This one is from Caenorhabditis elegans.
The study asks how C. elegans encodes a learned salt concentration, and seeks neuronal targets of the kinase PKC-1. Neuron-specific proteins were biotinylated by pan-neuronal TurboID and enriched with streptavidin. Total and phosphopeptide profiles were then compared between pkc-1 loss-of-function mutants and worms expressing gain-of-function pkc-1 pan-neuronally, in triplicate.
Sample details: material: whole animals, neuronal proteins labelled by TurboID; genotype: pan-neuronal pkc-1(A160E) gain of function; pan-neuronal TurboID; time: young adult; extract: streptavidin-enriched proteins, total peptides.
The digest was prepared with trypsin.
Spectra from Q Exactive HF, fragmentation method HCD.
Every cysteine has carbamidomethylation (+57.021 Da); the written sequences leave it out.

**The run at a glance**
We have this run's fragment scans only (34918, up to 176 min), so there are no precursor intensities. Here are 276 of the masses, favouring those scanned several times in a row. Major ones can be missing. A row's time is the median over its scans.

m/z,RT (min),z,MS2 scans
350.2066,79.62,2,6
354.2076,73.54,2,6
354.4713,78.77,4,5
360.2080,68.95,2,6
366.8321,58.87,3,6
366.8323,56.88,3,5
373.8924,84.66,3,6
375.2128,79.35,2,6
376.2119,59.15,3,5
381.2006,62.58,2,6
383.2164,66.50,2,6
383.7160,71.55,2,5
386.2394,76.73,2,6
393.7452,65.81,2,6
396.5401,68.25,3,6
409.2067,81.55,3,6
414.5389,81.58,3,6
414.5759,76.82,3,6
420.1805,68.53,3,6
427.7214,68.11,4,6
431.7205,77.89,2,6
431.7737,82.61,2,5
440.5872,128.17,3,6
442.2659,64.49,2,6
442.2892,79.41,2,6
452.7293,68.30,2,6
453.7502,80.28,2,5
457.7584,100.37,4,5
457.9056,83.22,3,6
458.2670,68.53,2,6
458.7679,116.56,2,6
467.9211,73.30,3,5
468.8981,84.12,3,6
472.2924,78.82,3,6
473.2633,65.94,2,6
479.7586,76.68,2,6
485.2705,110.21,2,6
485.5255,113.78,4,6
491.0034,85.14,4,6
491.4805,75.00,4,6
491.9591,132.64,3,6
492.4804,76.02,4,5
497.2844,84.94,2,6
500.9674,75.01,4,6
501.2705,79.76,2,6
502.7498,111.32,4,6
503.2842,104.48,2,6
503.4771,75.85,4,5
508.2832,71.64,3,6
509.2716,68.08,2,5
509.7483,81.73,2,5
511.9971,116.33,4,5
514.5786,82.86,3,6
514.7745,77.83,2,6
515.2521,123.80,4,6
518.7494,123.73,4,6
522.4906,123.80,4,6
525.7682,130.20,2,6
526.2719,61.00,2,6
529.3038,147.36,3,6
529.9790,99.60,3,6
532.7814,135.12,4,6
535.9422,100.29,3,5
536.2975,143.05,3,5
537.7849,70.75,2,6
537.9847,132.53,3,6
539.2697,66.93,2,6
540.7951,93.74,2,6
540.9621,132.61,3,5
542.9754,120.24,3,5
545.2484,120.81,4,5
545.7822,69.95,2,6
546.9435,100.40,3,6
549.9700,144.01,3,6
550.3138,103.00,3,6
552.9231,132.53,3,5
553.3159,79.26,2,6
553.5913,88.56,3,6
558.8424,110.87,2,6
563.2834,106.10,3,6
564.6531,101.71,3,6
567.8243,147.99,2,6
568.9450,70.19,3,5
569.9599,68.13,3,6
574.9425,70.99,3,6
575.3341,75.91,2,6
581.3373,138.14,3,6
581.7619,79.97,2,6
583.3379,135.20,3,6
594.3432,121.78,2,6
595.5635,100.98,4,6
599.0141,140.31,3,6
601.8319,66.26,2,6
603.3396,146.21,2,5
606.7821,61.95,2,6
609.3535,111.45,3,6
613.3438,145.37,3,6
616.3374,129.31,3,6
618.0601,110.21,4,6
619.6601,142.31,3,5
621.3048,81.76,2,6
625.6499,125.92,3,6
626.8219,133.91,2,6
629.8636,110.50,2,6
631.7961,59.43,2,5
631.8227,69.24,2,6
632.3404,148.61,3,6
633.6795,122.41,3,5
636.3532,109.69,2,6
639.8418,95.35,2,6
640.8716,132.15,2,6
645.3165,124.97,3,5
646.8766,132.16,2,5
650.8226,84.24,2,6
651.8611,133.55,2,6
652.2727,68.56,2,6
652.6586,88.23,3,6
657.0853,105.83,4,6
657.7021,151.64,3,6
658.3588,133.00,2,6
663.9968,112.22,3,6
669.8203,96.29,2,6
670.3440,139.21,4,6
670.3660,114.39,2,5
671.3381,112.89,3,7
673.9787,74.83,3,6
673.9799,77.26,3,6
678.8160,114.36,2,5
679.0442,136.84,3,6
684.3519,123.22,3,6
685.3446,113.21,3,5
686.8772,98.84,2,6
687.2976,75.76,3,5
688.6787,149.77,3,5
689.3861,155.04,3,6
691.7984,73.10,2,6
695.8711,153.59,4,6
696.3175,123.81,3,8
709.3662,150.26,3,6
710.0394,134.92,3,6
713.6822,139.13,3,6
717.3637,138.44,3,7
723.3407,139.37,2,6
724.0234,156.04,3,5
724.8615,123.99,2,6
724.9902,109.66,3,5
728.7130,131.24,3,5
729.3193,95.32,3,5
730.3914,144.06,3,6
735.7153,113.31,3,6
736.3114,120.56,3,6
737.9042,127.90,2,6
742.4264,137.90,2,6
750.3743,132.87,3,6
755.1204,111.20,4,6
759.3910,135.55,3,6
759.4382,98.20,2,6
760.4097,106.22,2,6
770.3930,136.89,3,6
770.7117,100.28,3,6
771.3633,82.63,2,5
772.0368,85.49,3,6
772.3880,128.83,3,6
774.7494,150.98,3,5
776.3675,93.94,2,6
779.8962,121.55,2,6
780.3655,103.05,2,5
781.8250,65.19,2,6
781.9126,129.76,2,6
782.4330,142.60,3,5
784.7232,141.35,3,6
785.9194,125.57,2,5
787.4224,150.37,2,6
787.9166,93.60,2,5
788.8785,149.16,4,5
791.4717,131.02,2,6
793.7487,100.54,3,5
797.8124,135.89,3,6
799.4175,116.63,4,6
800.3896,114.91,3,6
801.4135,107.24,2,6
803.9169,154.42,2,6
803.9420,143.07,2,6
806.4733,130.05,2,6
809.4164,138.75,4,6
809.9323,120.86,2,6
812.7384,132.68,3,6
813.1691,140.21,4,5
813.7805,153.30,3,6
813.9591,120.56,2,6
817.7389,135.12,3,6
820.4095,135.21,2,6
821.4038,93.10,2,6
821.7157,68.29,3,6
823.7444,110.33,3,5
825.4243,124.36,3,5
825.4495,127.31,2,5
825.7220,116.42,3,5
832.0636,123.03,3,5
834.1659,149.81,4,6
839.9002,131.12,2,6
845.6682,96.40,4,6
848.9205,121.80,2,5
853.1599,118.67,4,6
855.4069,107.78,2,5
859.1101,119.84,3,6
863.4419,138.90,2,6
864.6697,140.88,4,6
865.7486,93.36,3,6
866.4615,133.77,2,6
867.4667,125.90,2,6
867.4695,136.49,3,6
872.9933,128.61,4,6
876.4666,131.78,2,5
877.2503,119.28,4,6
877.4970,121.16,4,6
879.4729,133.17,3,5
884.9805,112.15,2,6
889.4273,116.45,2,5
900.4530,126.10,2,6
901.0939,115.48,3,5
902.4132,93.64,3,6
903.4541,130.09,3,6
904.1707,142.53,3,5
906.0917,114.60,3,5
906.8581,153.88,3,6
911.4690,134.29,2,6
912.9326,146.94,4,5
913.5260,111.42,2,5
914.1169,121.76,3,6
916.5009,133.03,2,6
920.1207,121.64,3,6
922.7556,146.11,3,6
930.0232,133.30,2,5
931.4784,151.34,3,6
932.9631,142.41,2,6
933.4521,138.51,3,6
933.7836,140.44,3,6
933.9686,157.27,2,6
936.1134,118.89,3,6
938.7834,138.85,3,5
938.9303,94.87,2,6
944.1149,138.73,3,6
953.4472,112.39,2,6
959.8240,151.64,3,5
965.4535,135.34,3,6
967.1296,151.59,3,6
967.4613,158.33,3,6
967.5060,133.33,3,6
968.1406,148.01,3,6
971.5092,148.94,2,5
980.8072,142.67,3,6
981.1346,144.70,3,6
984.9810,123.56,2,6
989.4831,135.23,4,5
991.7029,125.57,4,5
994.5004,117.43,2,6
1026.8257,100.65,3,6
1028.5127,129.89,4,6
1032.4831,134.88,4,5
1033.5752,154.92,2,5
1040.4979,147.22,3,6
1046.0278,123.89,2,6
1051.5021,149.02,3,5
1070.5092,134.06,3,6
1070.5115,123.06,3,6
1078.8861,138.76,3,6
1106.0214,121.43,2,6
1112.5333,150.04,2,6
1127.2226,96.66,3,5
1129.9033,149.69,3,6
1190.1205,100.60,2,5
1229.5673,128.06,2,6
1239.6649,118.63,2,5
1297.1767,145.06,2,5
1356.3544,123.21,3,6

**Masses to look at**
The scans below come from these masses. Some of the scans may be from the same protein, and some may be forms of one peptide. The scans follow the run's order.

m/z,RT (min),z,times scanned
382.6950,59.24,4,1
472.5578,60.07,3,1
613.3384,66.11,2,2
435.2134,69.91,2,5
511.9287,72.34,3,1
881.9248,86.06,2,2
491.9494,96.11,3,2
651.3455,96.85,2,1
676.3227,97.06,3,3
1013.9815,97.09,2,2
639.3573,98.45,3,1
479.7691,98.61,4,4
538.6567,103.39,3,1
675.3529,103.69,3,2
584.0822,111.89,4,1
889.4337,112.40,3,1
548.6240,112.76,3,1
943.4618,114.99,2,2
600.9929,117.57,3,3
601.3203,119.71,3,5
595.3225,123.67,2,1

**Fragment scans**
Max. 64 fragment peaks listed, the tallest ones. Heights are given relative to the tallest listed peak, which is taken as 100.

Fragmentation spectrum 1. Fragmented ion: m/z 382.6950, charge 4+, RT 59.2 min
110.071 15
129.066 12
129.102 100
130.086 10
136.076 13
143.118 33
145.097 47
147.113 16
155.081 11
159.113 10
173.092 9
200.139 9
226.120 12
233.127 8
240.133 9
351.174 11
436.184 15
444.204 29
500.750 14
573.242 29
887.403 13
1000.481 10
Fragment annotation:
| m/z | ion |
|---|---|
| 147.113 | y1 +K |
| 436.184 | y3 +CE |
| 573.242 | y4 +H |
| 351.174 | y5++ +K |
| 887.403 | y7 +AD |
| 444.204 | y7++ |
| 1000.481 | y8 +I |
| 500.750 | y8++ |
| 173.092 | b2 +AT |
| 129.102 | y1-H2O |
| 130.086 | y1-NH3 |
| 155.081 | b2-H2O |
| 226.120 | b3-H2O |
| 145.097 | a2 |
| 129.066 | AG internal |
| 110.071 | Imm-H |
Candidate peptides:
1) ATAGNIIADKHCEK	99%
Protein: Proteasome subunit beta (pbs-2, O62102)

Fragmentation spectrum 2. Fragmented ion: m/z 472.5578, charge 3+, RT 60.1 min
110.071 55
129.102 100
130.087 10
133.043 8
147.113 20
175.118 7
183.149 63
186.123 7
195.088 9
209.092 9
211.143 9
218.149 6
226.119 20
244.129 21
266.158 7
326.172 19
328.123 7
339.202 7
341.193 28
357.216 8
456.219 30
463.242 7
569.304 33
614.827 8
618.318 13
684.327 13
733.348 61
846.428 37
Fragment annotation:
| m/z | ion |
|---|---|
| 147.113 | y1 +K |
| 341.193 | y3 +GH |
| 456.219 | y4 +D |
| 569.304 | y5 +L |
| 684.327 | y6 +D |
| 244.129 | b2 +DK |
| 357.216 | b3 +L |
| 129.102 | y1-H2O |
| 130.087 | y1-NH3 |
| 226.119 | b2-H2O |
| 339.202 | b3-H2O |
| 110.071 | Imm-H |
| 133.043 | Imm-C(cam) |
Candidate peptides:
1) DKLCNTDLDGHK	99%
Protein: RRM domain-containing protein (rsp-8, Q9XTZ2)

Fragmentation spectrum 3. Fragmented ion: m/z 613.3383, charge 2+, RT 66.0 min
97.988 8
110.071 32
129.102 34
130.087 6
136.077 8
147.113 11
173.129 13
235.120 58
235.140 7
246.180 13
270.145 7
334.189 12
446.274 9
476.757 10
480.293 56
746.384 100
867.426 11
Fragment annotation:
| m/z | ion |
|---|---|
| 147.113 | y1 +K |
| 246.180 | y2 +V |
| 480.293 | y4 +PH |
| 746.384 | b6 |
| 129.102 | y1-H2O |
| 130.087 | y1-NH3 |
| 235.120 | PH internal |
| 334.189 | PHV internal |
| 110.071 | Imm-H |
| 136.077 | Imm-Y |
Candidate peptides:
1) TIRYPDPHVK	90%
Protein: Small ribosomal subunit protein eS4 (rps-4, Q9N3X2)

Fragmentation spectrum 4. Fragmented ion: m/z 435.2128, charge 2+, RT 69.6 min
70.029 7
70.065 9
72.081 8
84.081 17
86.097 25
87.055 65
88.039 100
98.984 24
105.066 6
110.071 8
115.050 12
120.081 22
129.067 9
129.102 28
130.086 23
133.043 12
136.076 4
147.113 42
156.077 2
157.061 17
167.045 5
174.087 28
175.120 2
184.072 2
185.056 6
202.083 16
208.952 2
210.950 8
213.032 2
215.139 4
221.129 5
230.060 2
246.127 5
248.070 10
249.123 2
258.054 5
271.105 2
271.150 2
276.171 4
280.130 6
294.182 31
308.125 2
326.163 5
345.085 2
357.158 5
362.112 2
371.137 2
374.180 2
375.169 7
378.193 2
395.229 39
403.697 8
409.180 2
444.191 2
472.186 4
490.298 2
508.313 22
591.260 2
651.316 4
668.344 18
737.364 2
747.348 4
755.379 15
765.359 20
Fragment annotation:
| m/z | ion |
|---|---|
| 147.113 | y1 +K |
| 294.182 | y2 +F |
| 395.229 | y3 +T |
| 508.313 | y4 +I |
| 668.344 | y5 +C |
| 755.379 | y6 +S |
| 378.193 | y6++ |
| 202.083 | b2 +NS |
| 362.112 | b3 +C |
| 129.102 | y1-H2O |
| 130.086 | y1-NH3 |
| 276.171 | y2-H2O |
| 490.298 | y4-H2O |
| 651.316 | y5-NH3 |
| 326.163 | y5-NH3++ |
| 737.364 | y6-H2O |
| 184.072 | b2-H2O |
| 185.056 | b2-NH3 |
| 345.085 | b3-NH3 |
| 87.055 | a1 |
| 174.087 | a2 |
| 215.139 | IT internal |
| 221.129 | TF-CO internal |
| 230.060 | SC-H2O internal |
| 248.070 | SC internal |
| 249.123 | TF internal |
| 357.158 | CIT-H2O internal |
| 375.169 | CIT internal |
| 84.081 | Imm-K-NH3 |
| 86.097 | Imm-L/I |
| 120.081 | Imm-F |
| 133.043 | Imm-C(cam) |
Candidate peptides:
1) NSCITFK	99%
Protein: DUF4440 domain-containing protein (CELE_R102.2, Q21888)

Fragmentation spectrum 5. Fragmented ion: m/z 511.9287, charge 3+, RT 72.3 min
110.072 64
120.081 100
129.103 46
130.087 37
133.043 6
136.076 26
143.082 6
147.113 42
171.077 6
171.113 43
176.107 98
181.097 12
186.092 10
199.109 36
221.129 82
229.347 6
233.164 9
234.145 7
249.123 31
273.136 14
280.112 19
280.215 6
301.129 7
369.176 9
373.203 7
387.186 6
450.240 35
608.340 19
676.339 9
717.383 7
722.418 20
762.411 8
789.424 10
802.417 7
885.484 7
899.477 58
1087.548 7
Fragment annotation:
| m/z | ion |
|---|---|
| 147.113 | y1 +K |
| 608.340 | y5 |
| 373.203 | y6++ +H |
| 802.417 | y7 +G |
| 899.477 | y8 +P |
| 450.240 | y8++ |
| 1087.548 | y10 +ST |
| 249.123 | b2 +FT |
| 129.103 | y1-H2O |
| 130.087 | y1-NH3 |
| 221.129 | a2 |
| 171.113 | TP-CO internal |
| 181.097 | TP-H2O internal |
| 199.109 | TP internal |
| 387.186 | TPTS internal |
| 110.072 | Imm-H |
| 120.081 | Imm-F |
Candidate peptides:
1) FTPTSTPGHFQSVK	99%
Protein: Nicotinic receptor-associated protein 4 (nra-4, H2KYE0)

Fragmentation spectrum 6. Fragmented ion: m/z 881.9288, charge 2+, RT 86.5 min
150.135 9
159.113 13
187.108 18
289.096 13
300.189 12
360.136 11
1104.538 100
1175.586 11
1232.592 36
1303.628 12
Fragment annotation:
| m/z | ion |
|---|---|
| 1104.538 | y11 |
| 1175.586 | y12 +A |
| 1232.592 | y13 +G |
| 1303.628 | y14 +A |
| 187.108 | b2 +SV |
| 300.189 | b3 +L |
| 159.113 | a2 |
| 289.096 | CAG internal |
| 360.136 | CAGA internal |
Candidate peptides:
1) SVLCAGAPIDSNSAAAMK	90%
Protein: AMP-binding domain-containing protein (mec-18, O45873)

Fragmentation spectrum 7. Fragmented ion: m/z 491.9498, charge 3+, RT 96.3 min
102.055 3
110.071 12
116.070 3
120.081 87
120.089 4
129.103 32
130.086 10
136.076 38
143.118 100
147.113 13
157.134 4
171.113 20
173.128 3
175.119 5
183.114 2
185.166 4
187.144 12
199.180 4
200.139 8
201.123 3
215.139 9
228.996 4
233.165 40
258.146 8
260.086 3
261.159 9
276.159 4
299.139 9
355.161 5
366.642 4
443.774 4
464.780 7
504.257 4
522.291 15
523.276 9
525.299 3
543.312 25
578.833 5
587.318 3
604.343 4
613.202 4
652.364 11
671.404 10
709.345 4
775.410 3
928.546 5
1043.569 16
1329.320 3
Fragment annotation:
| m/z | ion |
|---|---|
| 147.113 | y1 +K |
| 276.159 | y2 +E |
| 543.312 | y5 +PAV |
| 671.404 | y6 +K |
| 928.546 | y9 +GSI |
| 464.780 | y9++ |
| 1043.569 | y10 +D |
| 522.291 | y10++ |
| 578.833 | y11++ +L |
| 652.364 | y12++ +F |
| 171.113 | b2 +GI |
| 129.103 | y1-H2O |
| 130.086 | y1-NH3 |
| 258.146 | y2-H2O |
| 525.299 | y5-H2O |
| 143.118 | a2 |
| 173.128 | SI-CO internal |
| 183.114 | SI-H2O internal |
| 201.123 | SI internal |
| 233.165 | IF-CO internal |
| 260.086 | DGS internal |
| 261.159 | IF internal |
| 102.055 | Imm-E |
| 120.081 | Imm-F |
Candidate peptides:
1) GIFLDGSIKPAVEK	99%
Protein: Nicotinic receptor-associated protein 4 (nra-4, H2KYE0)

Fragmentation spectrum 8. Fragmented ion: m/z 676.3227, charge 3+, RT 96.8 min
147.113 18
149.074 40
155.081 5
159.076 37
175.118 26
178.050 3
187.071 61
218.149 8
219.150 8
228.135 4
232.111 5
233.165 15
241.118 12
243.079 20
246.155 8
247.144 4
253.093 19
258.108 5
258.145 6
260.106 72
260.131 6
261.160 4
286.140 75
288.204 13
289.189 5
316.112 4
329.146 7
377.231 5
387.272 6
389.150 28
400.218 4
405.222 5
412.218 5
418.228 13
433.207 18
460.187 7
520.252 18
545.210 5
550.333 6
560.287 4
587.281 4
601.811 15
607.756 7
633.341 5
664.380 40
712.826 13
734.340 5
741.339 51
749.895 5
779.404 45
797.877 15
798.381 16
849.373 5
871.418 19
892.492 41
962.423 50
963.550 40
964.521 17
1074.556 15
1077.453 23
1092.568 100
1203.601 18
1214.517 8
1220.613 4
Fragment annotation:
| m/z | ion |
|---|---|
| 147.113 | y1 +K |
| 218.149 | y2 +A |
| 289.189 | y3 +A |
| 418.228 | y4 +E |
| 962.423 | y9 |
| 1077.453 | y10 +D |
| 1214.517 | y11 +H |
| 607.756 | y11++ |
| 712.826 | y13++ +PL |
| 741.339 | y14++ +G |
| 797.877 | y15++ +I |
| 871.418 | y16++ +F |
| 187.071 | b2 +DA |
| 286.140 | b3 +V |
| 433.207 | b4 +F |
| 400.218 | y4-H2O |
| 159.076 | a2 |
| 258.145 | a3 |
| 316.112 | ADE internal |
| 405.222 | GPLH internal |
| 560.287 | PLHDP internal |
| 798.381 | y15++ isotope |
Candidate peptides:
1) DAVFIGPLHDPCTADEAAK	99%
Protein: DUF4440 domain-containing protein (CELE_R102.2, Q21888)
Likely co-fragmented peptide: MQEALDNYVIR (2+), giving y1 175.118, b2 260.106, y2 288.204, y3 387.272, b3 389.150, b4 460.187, y4 550.333, y5 664.380, y6 779.404, y7 892.492, y9 1092.568

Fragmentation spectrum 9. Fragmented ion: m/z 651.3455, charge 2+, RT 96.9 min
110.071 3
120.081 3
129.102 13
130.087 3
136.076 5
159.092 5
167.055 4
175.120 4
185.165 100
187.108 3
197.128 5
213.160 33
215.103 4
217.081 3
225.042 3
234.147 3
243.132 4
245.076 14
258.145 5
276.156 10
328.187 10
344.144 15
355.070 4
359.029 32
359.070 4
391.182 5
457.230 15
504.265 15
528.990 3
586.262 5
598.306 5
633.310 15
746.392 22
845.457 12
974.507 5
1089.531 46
Fragment annotation:
| m/z | ion |
|---|---|
| 276.156 | y2 +EK |
| 391.182 | y3 +D |
| 504.265 | y4 +L |
| 633.310 | y5 +E |
| 746.392 | y6 +I |
| 845.457 | y7 +V |
| 974.507 | y8 +E |
| 1089.531 | y9 +D |
| 213.160 | b2 +LV |
| 328.187 | b3 +D |
| 457.230 | b4 +E |
| 129.102 | y1-H2O |
| 130.087 | y1-NH3 |
| 258.145 | y2-H2O |
| 185.165 | a2 |
| 187.108 | VD-CO internal |
| 215.103 | VD internal |
| 217.081 | DE-CO internal |
| 243.132 | IE internal |
| 245.076 | DE internal |
| 344.144 | VDE internal |
Candidate peptides:
1) LVDEVIELDEK	99%
Protein: Probable serine--tRNA ligase, cytoplasmic (sars-1, Q18678)

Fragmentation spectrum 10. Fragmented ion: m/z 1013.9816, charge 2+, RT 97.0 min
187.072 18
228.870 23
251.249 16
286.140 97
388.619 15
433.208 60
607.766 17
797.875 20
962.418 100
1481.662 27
Same neutral mass as scan 8, in a different charge state and at about the same time. The peaks in common include that scan's b2, b3, b4, y9, y11++ and y15++.
Fragment annotation:
| m/z | ion |
|---|---|
| 962.418 | y9 |
| 607.766 | y11++ +HD |
| 1481.662 | y14 +GPL |
| 797.875 | y15++ +I |
| 187.072 | b2 +DA |
| 286.140 | b3 +V |
| 433.208 | b4 +F |
Candidate peptides:
1) DAVFIGPLHDPCTADEAAK	90%
Protein: DUF4440 domain-containing protein (CELE_R102.2, Q21888)

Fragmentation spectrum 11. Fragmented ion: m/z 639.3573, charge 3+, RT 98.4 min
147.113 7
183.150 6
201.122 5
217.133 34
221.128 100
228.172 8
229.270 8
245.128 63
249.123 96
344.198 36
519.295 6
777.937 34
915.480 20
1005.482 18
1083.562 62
Fragment annotation:
| m/z | ion |
|---|---|
| 147.113 | y1 +K |
| 915.480 | y8 |
| 1083.562 | y10 +PA |
| 777.937 | y14++ |
| 249.123 | b2 +TF |
| 344.198 | b3-H2O |
| 221.128 | a2 |
| 217.133 | PF-CO internal |
| 228.172 | VK internal |
| 245.128 | PF internal |
Candidate peptides:
1) TFIPFVKPAPIDEDAKK	90%
Protein: Probable serine--tRNA ligase, cytoplasmic (sars-1, Q18678)

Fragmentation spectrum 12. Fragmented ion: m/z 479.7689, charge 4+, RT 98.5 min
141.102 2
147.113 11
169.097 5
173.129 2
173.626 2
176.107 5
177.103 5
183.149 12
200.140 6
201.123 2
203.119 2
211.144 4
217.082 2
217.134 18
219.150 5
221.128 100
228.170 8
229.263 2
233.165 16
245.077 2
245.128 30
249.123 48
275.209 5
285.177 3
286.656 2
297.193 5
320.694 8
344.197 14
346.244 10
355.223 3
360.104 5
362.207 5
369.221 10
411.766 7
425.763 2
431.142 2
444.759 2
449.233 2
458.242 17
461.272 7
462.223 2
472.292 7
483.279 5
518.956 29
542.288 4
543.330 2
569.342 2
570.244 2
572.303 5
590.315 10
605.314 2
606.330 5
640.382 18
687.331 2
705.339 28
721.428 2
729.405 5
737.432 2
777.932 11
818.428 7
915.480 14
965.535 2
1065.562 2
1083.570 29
Same neutral mass as scan 11, at another charge and at about the same time. Recurring here: scan 11's b2, y1, y8, y10 and y14++.
Fragment annotation:
| m/z | ion |
|---|---|
| 147.113 | y1 +K |
| 275.209 | y2 +K |
| 346.244 | y3 +A |
| 173.626 | y3++ |
| 461.272 | y4 +D |
| 590.315 | y5 +E |
| 705.339 | y6 +D |
| 818.428 | y7 +I |
| 915.480 | y8 +P |
| 458.242 | y8++ |
| 1083.570 | y10 +PA |
| 542.288 | y10++ |
| 729.405 | y13++ +FVK |
| 777.932 | y14++ +P |
| 518.956 | y14+++ |
| 249.123 | b2 +TF |
| 362.207 | b3 +I |
| 606.330 | b5 +PF |
| 572.303 | y5-H2O |
| 286.656 | y5-H2O++ |
| 687.331 | y6-H2O |
| 449.233 | y8-H2O++ |
| 1065.562 | y10-H2O |
| 344.197 | b3-H2O |
| 221.128 | a2 |
| 141.102 | PA-CO internal |
| 169.097 | PA internal |
| 183.149 | IP-CO internal |
| 200.140 | AK internal |
| 211.144 | IP internal |
| 217.082 | DE-CO internal |
| 217.134 | PF-CO internal |
| 228.170 | VK internal |
| 245.077 | DE internal |
| 245.128 | PF internal |
| 297.193 | KPA internal |
| 360.104 | DED internal |
| 431.142 | DEDA internal |
| 472.292 | PFVK internal |
| 569.342 | PFVKP internal |
| 570.244 | PIDED internal |
| 640.382 | PFVKPA internal |
Candidate peptides:
1) TFIPFVKPAPIDEDAKK	99%
Protein: Probable serine--tRNA ligase, cytoplasmic (sars-1, Q18678)

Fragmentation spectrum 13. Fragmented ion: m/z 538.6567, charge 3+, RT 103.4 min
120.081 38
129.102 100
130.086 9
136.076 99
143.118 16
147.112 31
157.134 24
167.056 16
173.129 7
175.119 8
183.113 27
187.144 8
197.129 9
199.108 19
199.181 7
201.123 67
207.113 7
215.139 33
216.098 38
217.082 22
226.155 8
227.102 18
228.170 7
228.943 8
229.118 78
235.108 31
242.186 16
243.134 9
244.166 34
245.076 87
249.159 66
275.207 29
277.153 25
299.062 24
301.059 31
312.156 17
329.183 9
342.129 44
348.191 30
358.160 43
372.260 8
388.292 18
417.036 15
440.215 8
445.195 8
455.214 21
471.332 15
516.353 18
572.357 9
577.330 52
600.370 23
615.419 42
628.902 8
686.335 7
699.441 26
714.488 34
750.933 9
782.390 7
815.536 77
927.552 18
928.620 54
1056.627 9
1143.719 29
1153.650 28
Fragment annotation:
| m/z | ion |
|---|---|
| 147.112 | y1 +K |
| 275.207 | y2 +K |
| 388.292 | y3 +L |
| 516.353 | y4 +Q |
| 615.419 | y5 +V |
| 714.488 | y6 +V |
| 815.536 | y7 +T |
| 928.620 | y8 +L |
| 1143.719 | y10 +SQ |
| 572.357 | y10++ |
| 628.902 | y11++ +L |
| 750.933 | y13++ +DE |
| 229.118 | b2 +ID |
| 358.160 | b3 +E |
| 686.335 | b6 +LSQ |
| 129.102 | y1-H2O |
| 130.086 | y1-NH3 |
| 782.390 | b7-NH3 |
| 201.123 | a2 |
| 329.183 | LSQ internal |
| 445.195 | DELS internal |
Candidate peptides:
1) IDELSQLTVVQLKK	90%
Protein: Probable serine--tRNA ligase, cytoplasmic (sars-1, Q18678)
Likely co-fragmented peptide: IYALPEDIVEVKPK (3+), giving y2 244.166, b2 277.153, b3 348.191, y3 372.260, y4 471.332, y5 600.370, y6 699.441, y8 927.552, y10 1153.650

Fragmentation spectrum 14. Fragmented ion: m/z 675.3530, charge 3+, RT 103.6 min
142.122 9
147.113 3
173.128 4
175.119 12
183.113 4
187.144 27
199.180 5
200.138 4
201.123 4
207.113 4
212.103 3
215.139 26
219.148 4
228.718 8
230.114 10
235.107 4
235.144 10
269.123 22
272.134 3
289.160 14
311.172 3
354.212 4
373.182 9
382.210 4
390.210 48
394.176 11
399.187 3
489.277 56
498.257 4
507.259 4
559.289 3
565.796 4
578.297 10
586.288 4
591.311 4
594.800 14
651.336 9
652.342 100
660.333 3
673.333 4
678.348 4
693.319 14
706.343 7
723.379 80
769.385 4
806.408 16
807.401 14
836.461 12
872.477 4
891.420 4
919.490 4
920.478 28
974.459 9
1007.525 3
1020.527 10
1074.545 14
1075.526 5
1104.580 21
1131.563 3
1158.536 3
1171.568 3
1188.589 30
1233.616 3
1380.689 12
Fragment annotation:
| m/z | ion |
|---|---|
| 175.119 | y1 +R |
| 289.160 | y3 +GG |
| 390.210 | y4 +T |
| 489.277 | y5 +V |
| 652.342 | y6 +Y |
| 723.379 | y7 +A |
| 836.461 | y8 +L |
| 1007.525 | y10 +GN |
| 1104.580 | y11 +P |
| 1233.616 | y12 +E |
| 1380.689 | y13 +F |
| 215.139 | b2 +IT |
| 920.478 | b8 |
| 1074.545 | b10 +PG |
| 1188.589 | b11 +N |
| 594.800 | b11++ |
| 651.336 | b12++ +L |
| 272.134 | y3-NH3 |
| 373.182 | y4-NH3 |
| 399.187 | b4-H2O |
| 498.257 | b5-H2O |
| 1171.568 | b11-NH3 |
| 586.288 | b11-NH3++ |
| 678.348 | b13-NH3++ |
| 187.144 | a2 |
| 173.128 | VT-CO internal |
| 183.113 | VT-H2O internal |
| 201.123 | VT internal |
| 207.113 | AY-CO internal |
| 235.107 | AY internal |
| 269.123 | PGN internal |
| 382.210 | PGNL internal |
Candidate peptides:
1) ITDSVKFEPGNLAYVTGGR	99%
Protein: Small ribosomal subunit protein eS4 (rps-4, Q9N3X2)

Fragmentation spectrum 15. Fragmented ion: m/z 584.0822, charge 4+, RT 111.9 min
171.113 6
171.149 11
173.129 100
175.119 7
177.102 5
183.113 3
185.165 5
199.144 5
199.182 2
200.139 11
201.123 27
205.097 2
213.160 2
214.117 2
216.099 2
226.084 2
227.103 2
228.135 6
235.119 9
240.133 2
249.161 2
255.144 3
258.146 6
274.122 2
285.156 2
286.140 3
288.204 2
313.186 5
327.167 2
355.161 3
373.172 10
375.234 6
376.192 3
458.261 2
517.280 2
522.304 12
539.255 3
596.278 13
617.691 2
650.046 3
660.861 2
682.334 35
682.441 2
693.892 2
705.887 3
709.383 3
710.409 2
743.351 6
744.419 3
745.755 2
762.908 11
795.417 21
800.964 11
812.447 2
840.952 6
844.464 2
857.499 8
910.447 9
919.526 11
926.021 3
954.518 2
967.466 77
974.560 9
Fragment annotation:
| m/z | ion |
|---|---|
| 175.119 | y1 +R |
| 844.464 | y8 |
| 693.892 | y13++ |
| 744.419 | y14++ +T |
| 800.964 | y15++ +I |
| 857.499 | y16++ +L |
| 926.021 | y17++ +H |
| 617.691 | y17+++ |
| 974.560 | y18++ +P |
| 650.046 | y18+++ |
| 171.113 | b2 +VA |
| 258.146 | b3 +S |
| 255.144 | y2-NH3 |
| 240.133 | b3-H2O |
Candidate peptides:
1) VASQPHLITSLVSRPALGSFPR	90%
Protein: Probable 4-aminobutyrate aminotransferase, mitochondrial (gta-1, Q21217)
Likely co-fragmented peptide: SLGDICFSLR (2+), giving b2 201.123, y2 288.204, b4 373.172, y3 375.234, y4 522.304, y5 682.334, y6 795.417, y7 910.447, y8 967.466

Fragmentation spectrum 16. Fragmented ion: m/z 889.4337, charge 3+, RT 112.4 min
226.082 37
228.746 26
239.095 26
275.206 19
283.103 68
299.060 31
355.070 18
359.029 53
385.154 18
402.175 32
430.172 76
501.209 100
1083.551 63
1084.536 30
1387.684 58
Fragment annotation:
| m/z | ion |
|---|---|
| 275.206 | y2 +KK |
| 1387.684 | y12 |
| 1083.551 | y19++ |
| 226.082 | b2 +(pyro)-QN |
| 283.103 | b3 +G |
| 430.172 | b4 +F |
| 501.209 | b5 +A |
| 402.175 | a4 |
Candidate peptides:
1) (pyro)-QNGFAAQIEISHPAEIEWSNADKK	90%
Protein: Nicotinic receptor-associated protein 4 (nra-4, H2KYE0)

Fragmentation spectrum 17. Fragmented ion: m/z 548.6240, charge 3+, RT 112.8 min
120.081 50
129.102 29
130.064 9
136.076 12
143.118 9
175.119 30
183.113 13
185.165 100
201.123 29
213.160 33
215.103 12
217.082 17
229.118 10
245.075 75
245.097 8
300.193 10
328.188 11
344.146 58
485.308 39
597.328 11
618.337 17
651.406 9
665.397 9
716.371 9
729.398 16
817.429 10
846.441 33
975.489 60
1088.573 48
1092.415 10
Compared with scan 9, the neutral mass is about 342.17 Da heavier. Recurring here: scan 9's b2 and b3. Shifted by that mass: scan 9's y2 to 618.337 (y4 here), y4 to 846.441 (y6 here), y5 to 975.489 (y7 here), y6 to 1088.573 (y8 here).
Fragment annotation:
| m/z | ion |
|---|---|
| 175.119 | y1 +R |
| 618.337 | y4 +EKW |
| 846.441 | y6 +LD |
| 975.489 | y7 +E |
| 1088.573 | y8 +I |
| 213.160 | b2 +LV |
| 328.188 | b3 +D |
| 185.165 | a2 |
| 300.193 | a3 |
| 201.123 | EV-CO internal |
| 215.103 | VD internal |
| 217.082 | DE-CO internal |
| 229.118 | EV internal |
| 245.075 | DE internal |
| 344.146 | VDE internal |
Candidate peptides:
1) LVDEVIELDEKWR	99%
Protein: Probable serine--tRNA ligase, cytoplasmic (sars-1, Q18678)

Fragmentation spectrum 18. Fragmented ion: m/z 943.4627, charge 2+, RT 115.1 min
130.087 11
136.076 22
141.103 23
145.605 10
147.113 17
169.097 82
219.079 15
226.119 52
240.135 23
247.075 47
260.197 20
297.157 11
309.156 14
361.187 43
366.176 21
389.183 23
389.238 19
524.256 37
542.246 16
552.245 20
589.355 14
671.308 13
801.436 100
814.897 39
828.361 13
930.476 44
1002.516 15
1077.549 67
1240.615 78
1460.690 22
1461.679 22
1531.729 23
Fragment annotation:
| m/z | ion |
|---|---|
| 147.113 | y1 +K |
| 260.197 | y2 +I |
| 389.238 | y3 +E |
| 589.355 | y5 +SI |
| 801.436 | y7 +PD |
| 930.476 | y8 +E |
| 1077.549 | y9 +F |
| 1240.615 | y10 +Y |
| 1460.690 | y12 +GY |
| 1531.729 | y13 +A |
| 814.897 | y14++ +P |
| 130.087 | y1-NH3 |
| 169.097 | b2-H2O |
| 240.135 | b3-H2O |
| 226.119 | PAG internal |
| 297.157 | APAG internal |
| 389.183 | PAGY internal |
| 542.246 | PDSIE internal |
| 552.245 | PAGYY internal |
| 136.076 | Imm-Y |
Candidate peptides:
1) VSAPAGYYFEPDSIEIK	99%
Protein: Nicotinic receptor-associated protein 4 (nra-4, H2KYE0)

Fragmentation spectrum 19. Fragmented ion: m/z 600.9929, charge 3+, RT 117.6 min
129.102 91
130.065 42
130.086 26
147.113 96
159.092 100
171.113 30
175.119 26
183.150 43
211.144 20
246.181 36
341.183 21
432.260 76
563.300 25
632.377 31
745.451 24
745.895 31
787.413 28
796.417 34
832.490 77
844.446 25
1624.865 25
Fragment annotation:
| m/z | ion |
|---|---|
| 147.113 | y1 +K |
| 246.181 | y2 +V |
| 432.260 | y3 +W |
| 632.377 | y5 +TV |
| 832.490 | y7 +SL |
| 844.446 | y15++ |
| 563.300 | y15+++ |
| 211.144 | b2 +LP |
| 129.102 | y1-H2O |
| 130.086 | y1-NH3 |
| 183.150 | a2 |
| 159.092 | Imm-W |
Candidate peptides:
1) LPTGDKNGWSLTVWVK	99%
Protein: DUF4440 domain-containing protein (CELE_R102.2, Q21888)

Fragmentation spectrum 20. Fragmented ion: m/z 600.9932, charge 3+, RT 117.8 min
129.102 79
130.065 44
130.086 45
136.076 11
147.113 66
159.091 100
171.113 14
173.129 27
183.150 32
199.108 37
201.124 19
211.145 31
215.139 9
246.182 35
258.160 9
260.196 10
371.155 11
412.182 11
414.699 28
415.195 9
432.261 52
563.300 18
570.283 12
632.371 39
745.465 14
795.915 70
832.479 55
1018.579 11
The same precursor as scan 19 and at about the same time. The peaks in common include that scan's b2, y1, y2, y3, y5, y7 and y15+++.
Fragment annotation:
| m/z | ion |
|---|---|
| 147.113 | y1 +K |
| 246.182 | y2 +V |
| 432.261 | y3 +W |
| 632.371 | y5 +TV |
| 745.465 | y6 +L |
| 832.479 | y7 +S |
| 1018.579 | y8 +W |
| 795.915 | y14++ |
| 563.300 | y15+++ +P |
| 211.145 | b2 +LP |
| 129.102 | y1-H2O |
| 130.086 | y1-NH3 |
| 183.150 | a2 |
| 171.113 | PT-CO internal |
| 173.129 | SL-CO internal |
| 199.108 | PT internal |
| 201.124 | SL internal |
| 215.139 | LT internal |
| 371.155 | PTGD internal |
| 415.195 | GDKN internal |
| 159.091 | Imm-W |
Candidate peptides:
1) LPTGDKNGWSLTVWVK	99%
Protein: DUF4440 domain-containing protein (CELE_R102.2, Q21888)

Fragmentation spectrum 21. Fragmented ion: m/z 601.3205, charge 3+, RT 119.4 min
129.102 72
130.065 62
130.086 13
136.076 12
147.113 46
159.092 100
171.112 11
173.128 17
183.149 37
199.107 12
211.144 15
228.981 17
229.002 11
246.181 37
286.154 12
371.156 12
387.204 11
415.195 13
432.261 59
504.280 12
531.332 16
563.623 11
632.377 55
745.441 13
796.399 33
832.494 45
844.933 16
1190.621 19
Relative to scan 20, the neutral mass is about 0.98 Da heavier. The peaks in common include that scan's b2, y1, y2, y3, y5 and y7. Shifted by that mass, divided by the ion's charge: that scan's y15+++ to 563.623.
Fragment annotation:
| m/z | ion |
|---|---|
| 147.113 | y1 +K |
| 246.181 | y2 +V |
| 432.261 | y3 +W |
| 531.332 | y4 +V |
| 632.377 | y5 +T |
| 832.494 | y7 +SL |
| 1190.621 | y10 +N(deam)GW |
| 844.933 | y15++ |
| 563.623 | y15+++ |
| 211.144 | b2 +LP |
| 129.102 | y1-H2O |
| 130.086 | y1-NH3 |
| 183.149 | a2 |
| 171.112 | PT-CO internal |
| 199.107 | PT internal |
| 286.154 | VW internal |
| 371.156 | PTGD internal |
| 387.204 | WSL internal |
| 159.092 | Imm-W |
Candidate peptides:
1) LPTGDKN(deam)GWSLTVWVK	95%
Protein: DUF4440 domain-containing protein (CELE_R102.2, Q21888)

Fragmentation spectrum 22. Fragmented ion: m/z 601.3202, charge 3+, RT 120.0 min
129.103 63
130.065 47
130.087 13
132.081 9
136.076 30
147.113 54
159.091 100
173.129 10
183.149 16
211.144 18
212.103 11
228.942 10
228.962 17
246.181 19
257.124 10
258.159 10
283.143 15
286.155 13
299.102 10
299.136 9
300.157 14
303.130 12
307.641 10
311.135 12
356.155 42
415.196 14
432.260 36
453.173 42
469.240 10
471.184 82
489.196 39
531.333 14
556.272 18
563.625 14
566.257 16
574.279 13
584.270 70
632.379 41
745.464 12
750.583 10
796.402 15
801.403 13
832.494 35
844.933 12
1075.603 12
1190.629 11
Same precursor as scan 21. Recurring here: that scan's y2, y3, y4, y5, y7, y10, y15++ and y15+++.
Fragment annotation:
| m/z | ion |
|---|---|
| 147.113 | y1 +K |
| 246.181 | y2 +V |
| 432.260 | y3 +W |
| 531.333 | y4 +V |
| 632.379 | y5 +T |
| 745.464 | y6 +L |
| 832.494 | y7 +S |
| 1075.603 | y9 +GW |
| 1190.629 | y10 +N(deam) |
| 796.402 | y14++ |
| 844.933 | y15++ +P |
| 563.625 | y15+++ |
| 211.144 | b2 +LP |
| 129.103 | y1-H2O |
| 130.087 | y1-NH3 |
| 183.149 | a2 |
| 159.091 | Imm-W |
Candidate peptides:
1) LPTGDKN(deam)GWSLTVWVK	95%
Protein: DUF4440 domain-containing protein (CELE_R102.2, Q21888)

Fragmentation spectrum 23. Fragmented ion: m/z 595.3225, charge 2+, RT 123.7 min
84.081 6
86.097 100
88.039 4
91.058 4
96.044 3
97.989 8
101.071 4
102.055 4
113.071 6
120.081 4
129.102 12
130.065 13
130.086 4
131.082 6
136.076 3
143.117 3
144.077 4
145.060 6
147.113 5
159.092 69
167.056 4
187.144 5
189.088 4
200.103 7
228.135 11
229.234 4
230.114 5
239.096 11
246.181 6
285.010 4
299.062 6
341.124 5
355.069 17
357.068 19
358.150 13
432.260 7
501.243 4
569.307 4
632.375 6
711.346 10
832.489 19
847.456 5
Compared with scan 19, this peptide measures about 611.33 Da lighter. Recurring here: scan 19's y1, y2, y3, y5 and y7.
Fragment annotation:
| m/z | ion |
|---|---|
| 147.113 | y1 +K |
| 246.181 | y2 +V |
| 432.260 | y3 +W |
| 632.375 | y5 +TV |
| 832.489 | y7 +SL |
| 358.150 | b3 +NGW |
| 129.102 | y1-H2O |
| 130.086 | y1-NH3 |
| 341.124 | b3-NH3 |
| 144.077 | a2 |
| 84.081 | Imm-K-NH3 |
| 86.097 | Imm-L/I |
| 159.092 | Imm-W |
Candidate peptides:
1) NGWSLTVWVK	99%
Protein: DUF4440 domain-containing protein (CELE_R102.2, Q21888)

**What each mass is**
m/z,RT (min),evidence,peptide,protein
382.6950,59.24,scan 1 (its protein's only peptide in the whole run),ATAGNIIADKHCEK,pbs-2 (rests on one peptide)
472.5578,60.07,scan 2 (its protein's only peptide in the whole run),DKLCNTDLDGHK,rsp-8 (rests on one peptide)
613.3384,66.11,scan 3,TIRYPDPHVK,rps-4
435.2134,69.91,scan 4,NSCITFK,DUF4440 domain-containing protein (Q21888)
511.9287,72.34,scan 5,FTPTSTPGHFQSVK,nra-4
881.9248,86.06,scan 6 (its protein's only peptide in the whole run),SVLCAGAPIDSNSAAAMK,mec-18 (rests on one peptide)
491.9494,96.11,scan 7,GIFLDGSIKPAVEK,nra-4
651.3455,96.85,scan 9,LVDEVIELDEK,sars-1
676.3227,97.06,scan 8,DAVFIGPLHDPCTADEAAK,DUF4440 domain-containing protein (Q21888)
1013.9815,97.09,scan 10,DAVFIGPLHDPCTADEAAK,DUF4440 domain-containing protein (Q21888)
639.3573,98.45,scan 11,TFIPFVKPAPIDEDAKK,sars-1
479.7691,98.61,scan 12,TFIPFVKPAPIDEDAKK,sars-1
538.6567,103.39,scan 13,IDELSQLTVVQLKK,sars-1
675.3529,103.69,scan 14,ITDSVKFEPGNLAYVTGGR,rps-4
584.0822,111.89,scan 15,VASQPHLITSLVSRPALGSFPR,gta-1
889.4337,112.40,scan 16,(pyro)-QNGFAAQIEISHPAEIEWSNADKK,nra-4
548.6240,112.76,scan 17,LVDEVIELDEKWR,sars-1
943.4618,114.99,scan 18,VSAPAGYYFEPDSIEIK,nra-4
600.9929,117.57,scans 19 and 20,LPTGDKNGWSLTVWVK,DUF4440 domain-containing protein (Q21888)
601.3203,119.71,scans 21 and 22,LPTGDKN(deam)GWSLTVWVK,DUF4440 domain-containing protein (Q21888)
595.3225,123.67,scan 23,NGWSLTVWVK,DUF4440 domain-containing protein (Q21888)

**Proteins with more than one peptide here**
- Scans 3 and 14: 2 peptides of Small ribosomal subunit protein eS4 (rps-4, Q9N3X2). These scans cover residues 145-154 and 168-186 of its 259 residues.
- Scans 4, 8, 10, 19, 20, 21, 22 and 23: 4 peptides of DUF4440 domain-containing protein (CELE_R102.2, Q21888). These scans cover residues 33-51, 90-105 and 114-120 of its 125 residues.
- Scans 5, 7, 16 and 18: 4 peptides of Nicotinic receptor-associated protein 4 (nra-4, H2KYE0). These scans cover residues 78-94, 546-569, 713-726 and 773-786 of its 1123 residues.
- Scans 9, 11, 12, 13 and 17: 4 peptides of Probable serine--tRNA ligase, cytoplasmic (sars-1, Q18678). These scans cover residues 32-44, 93-106 and 466-482 of its 487 residues.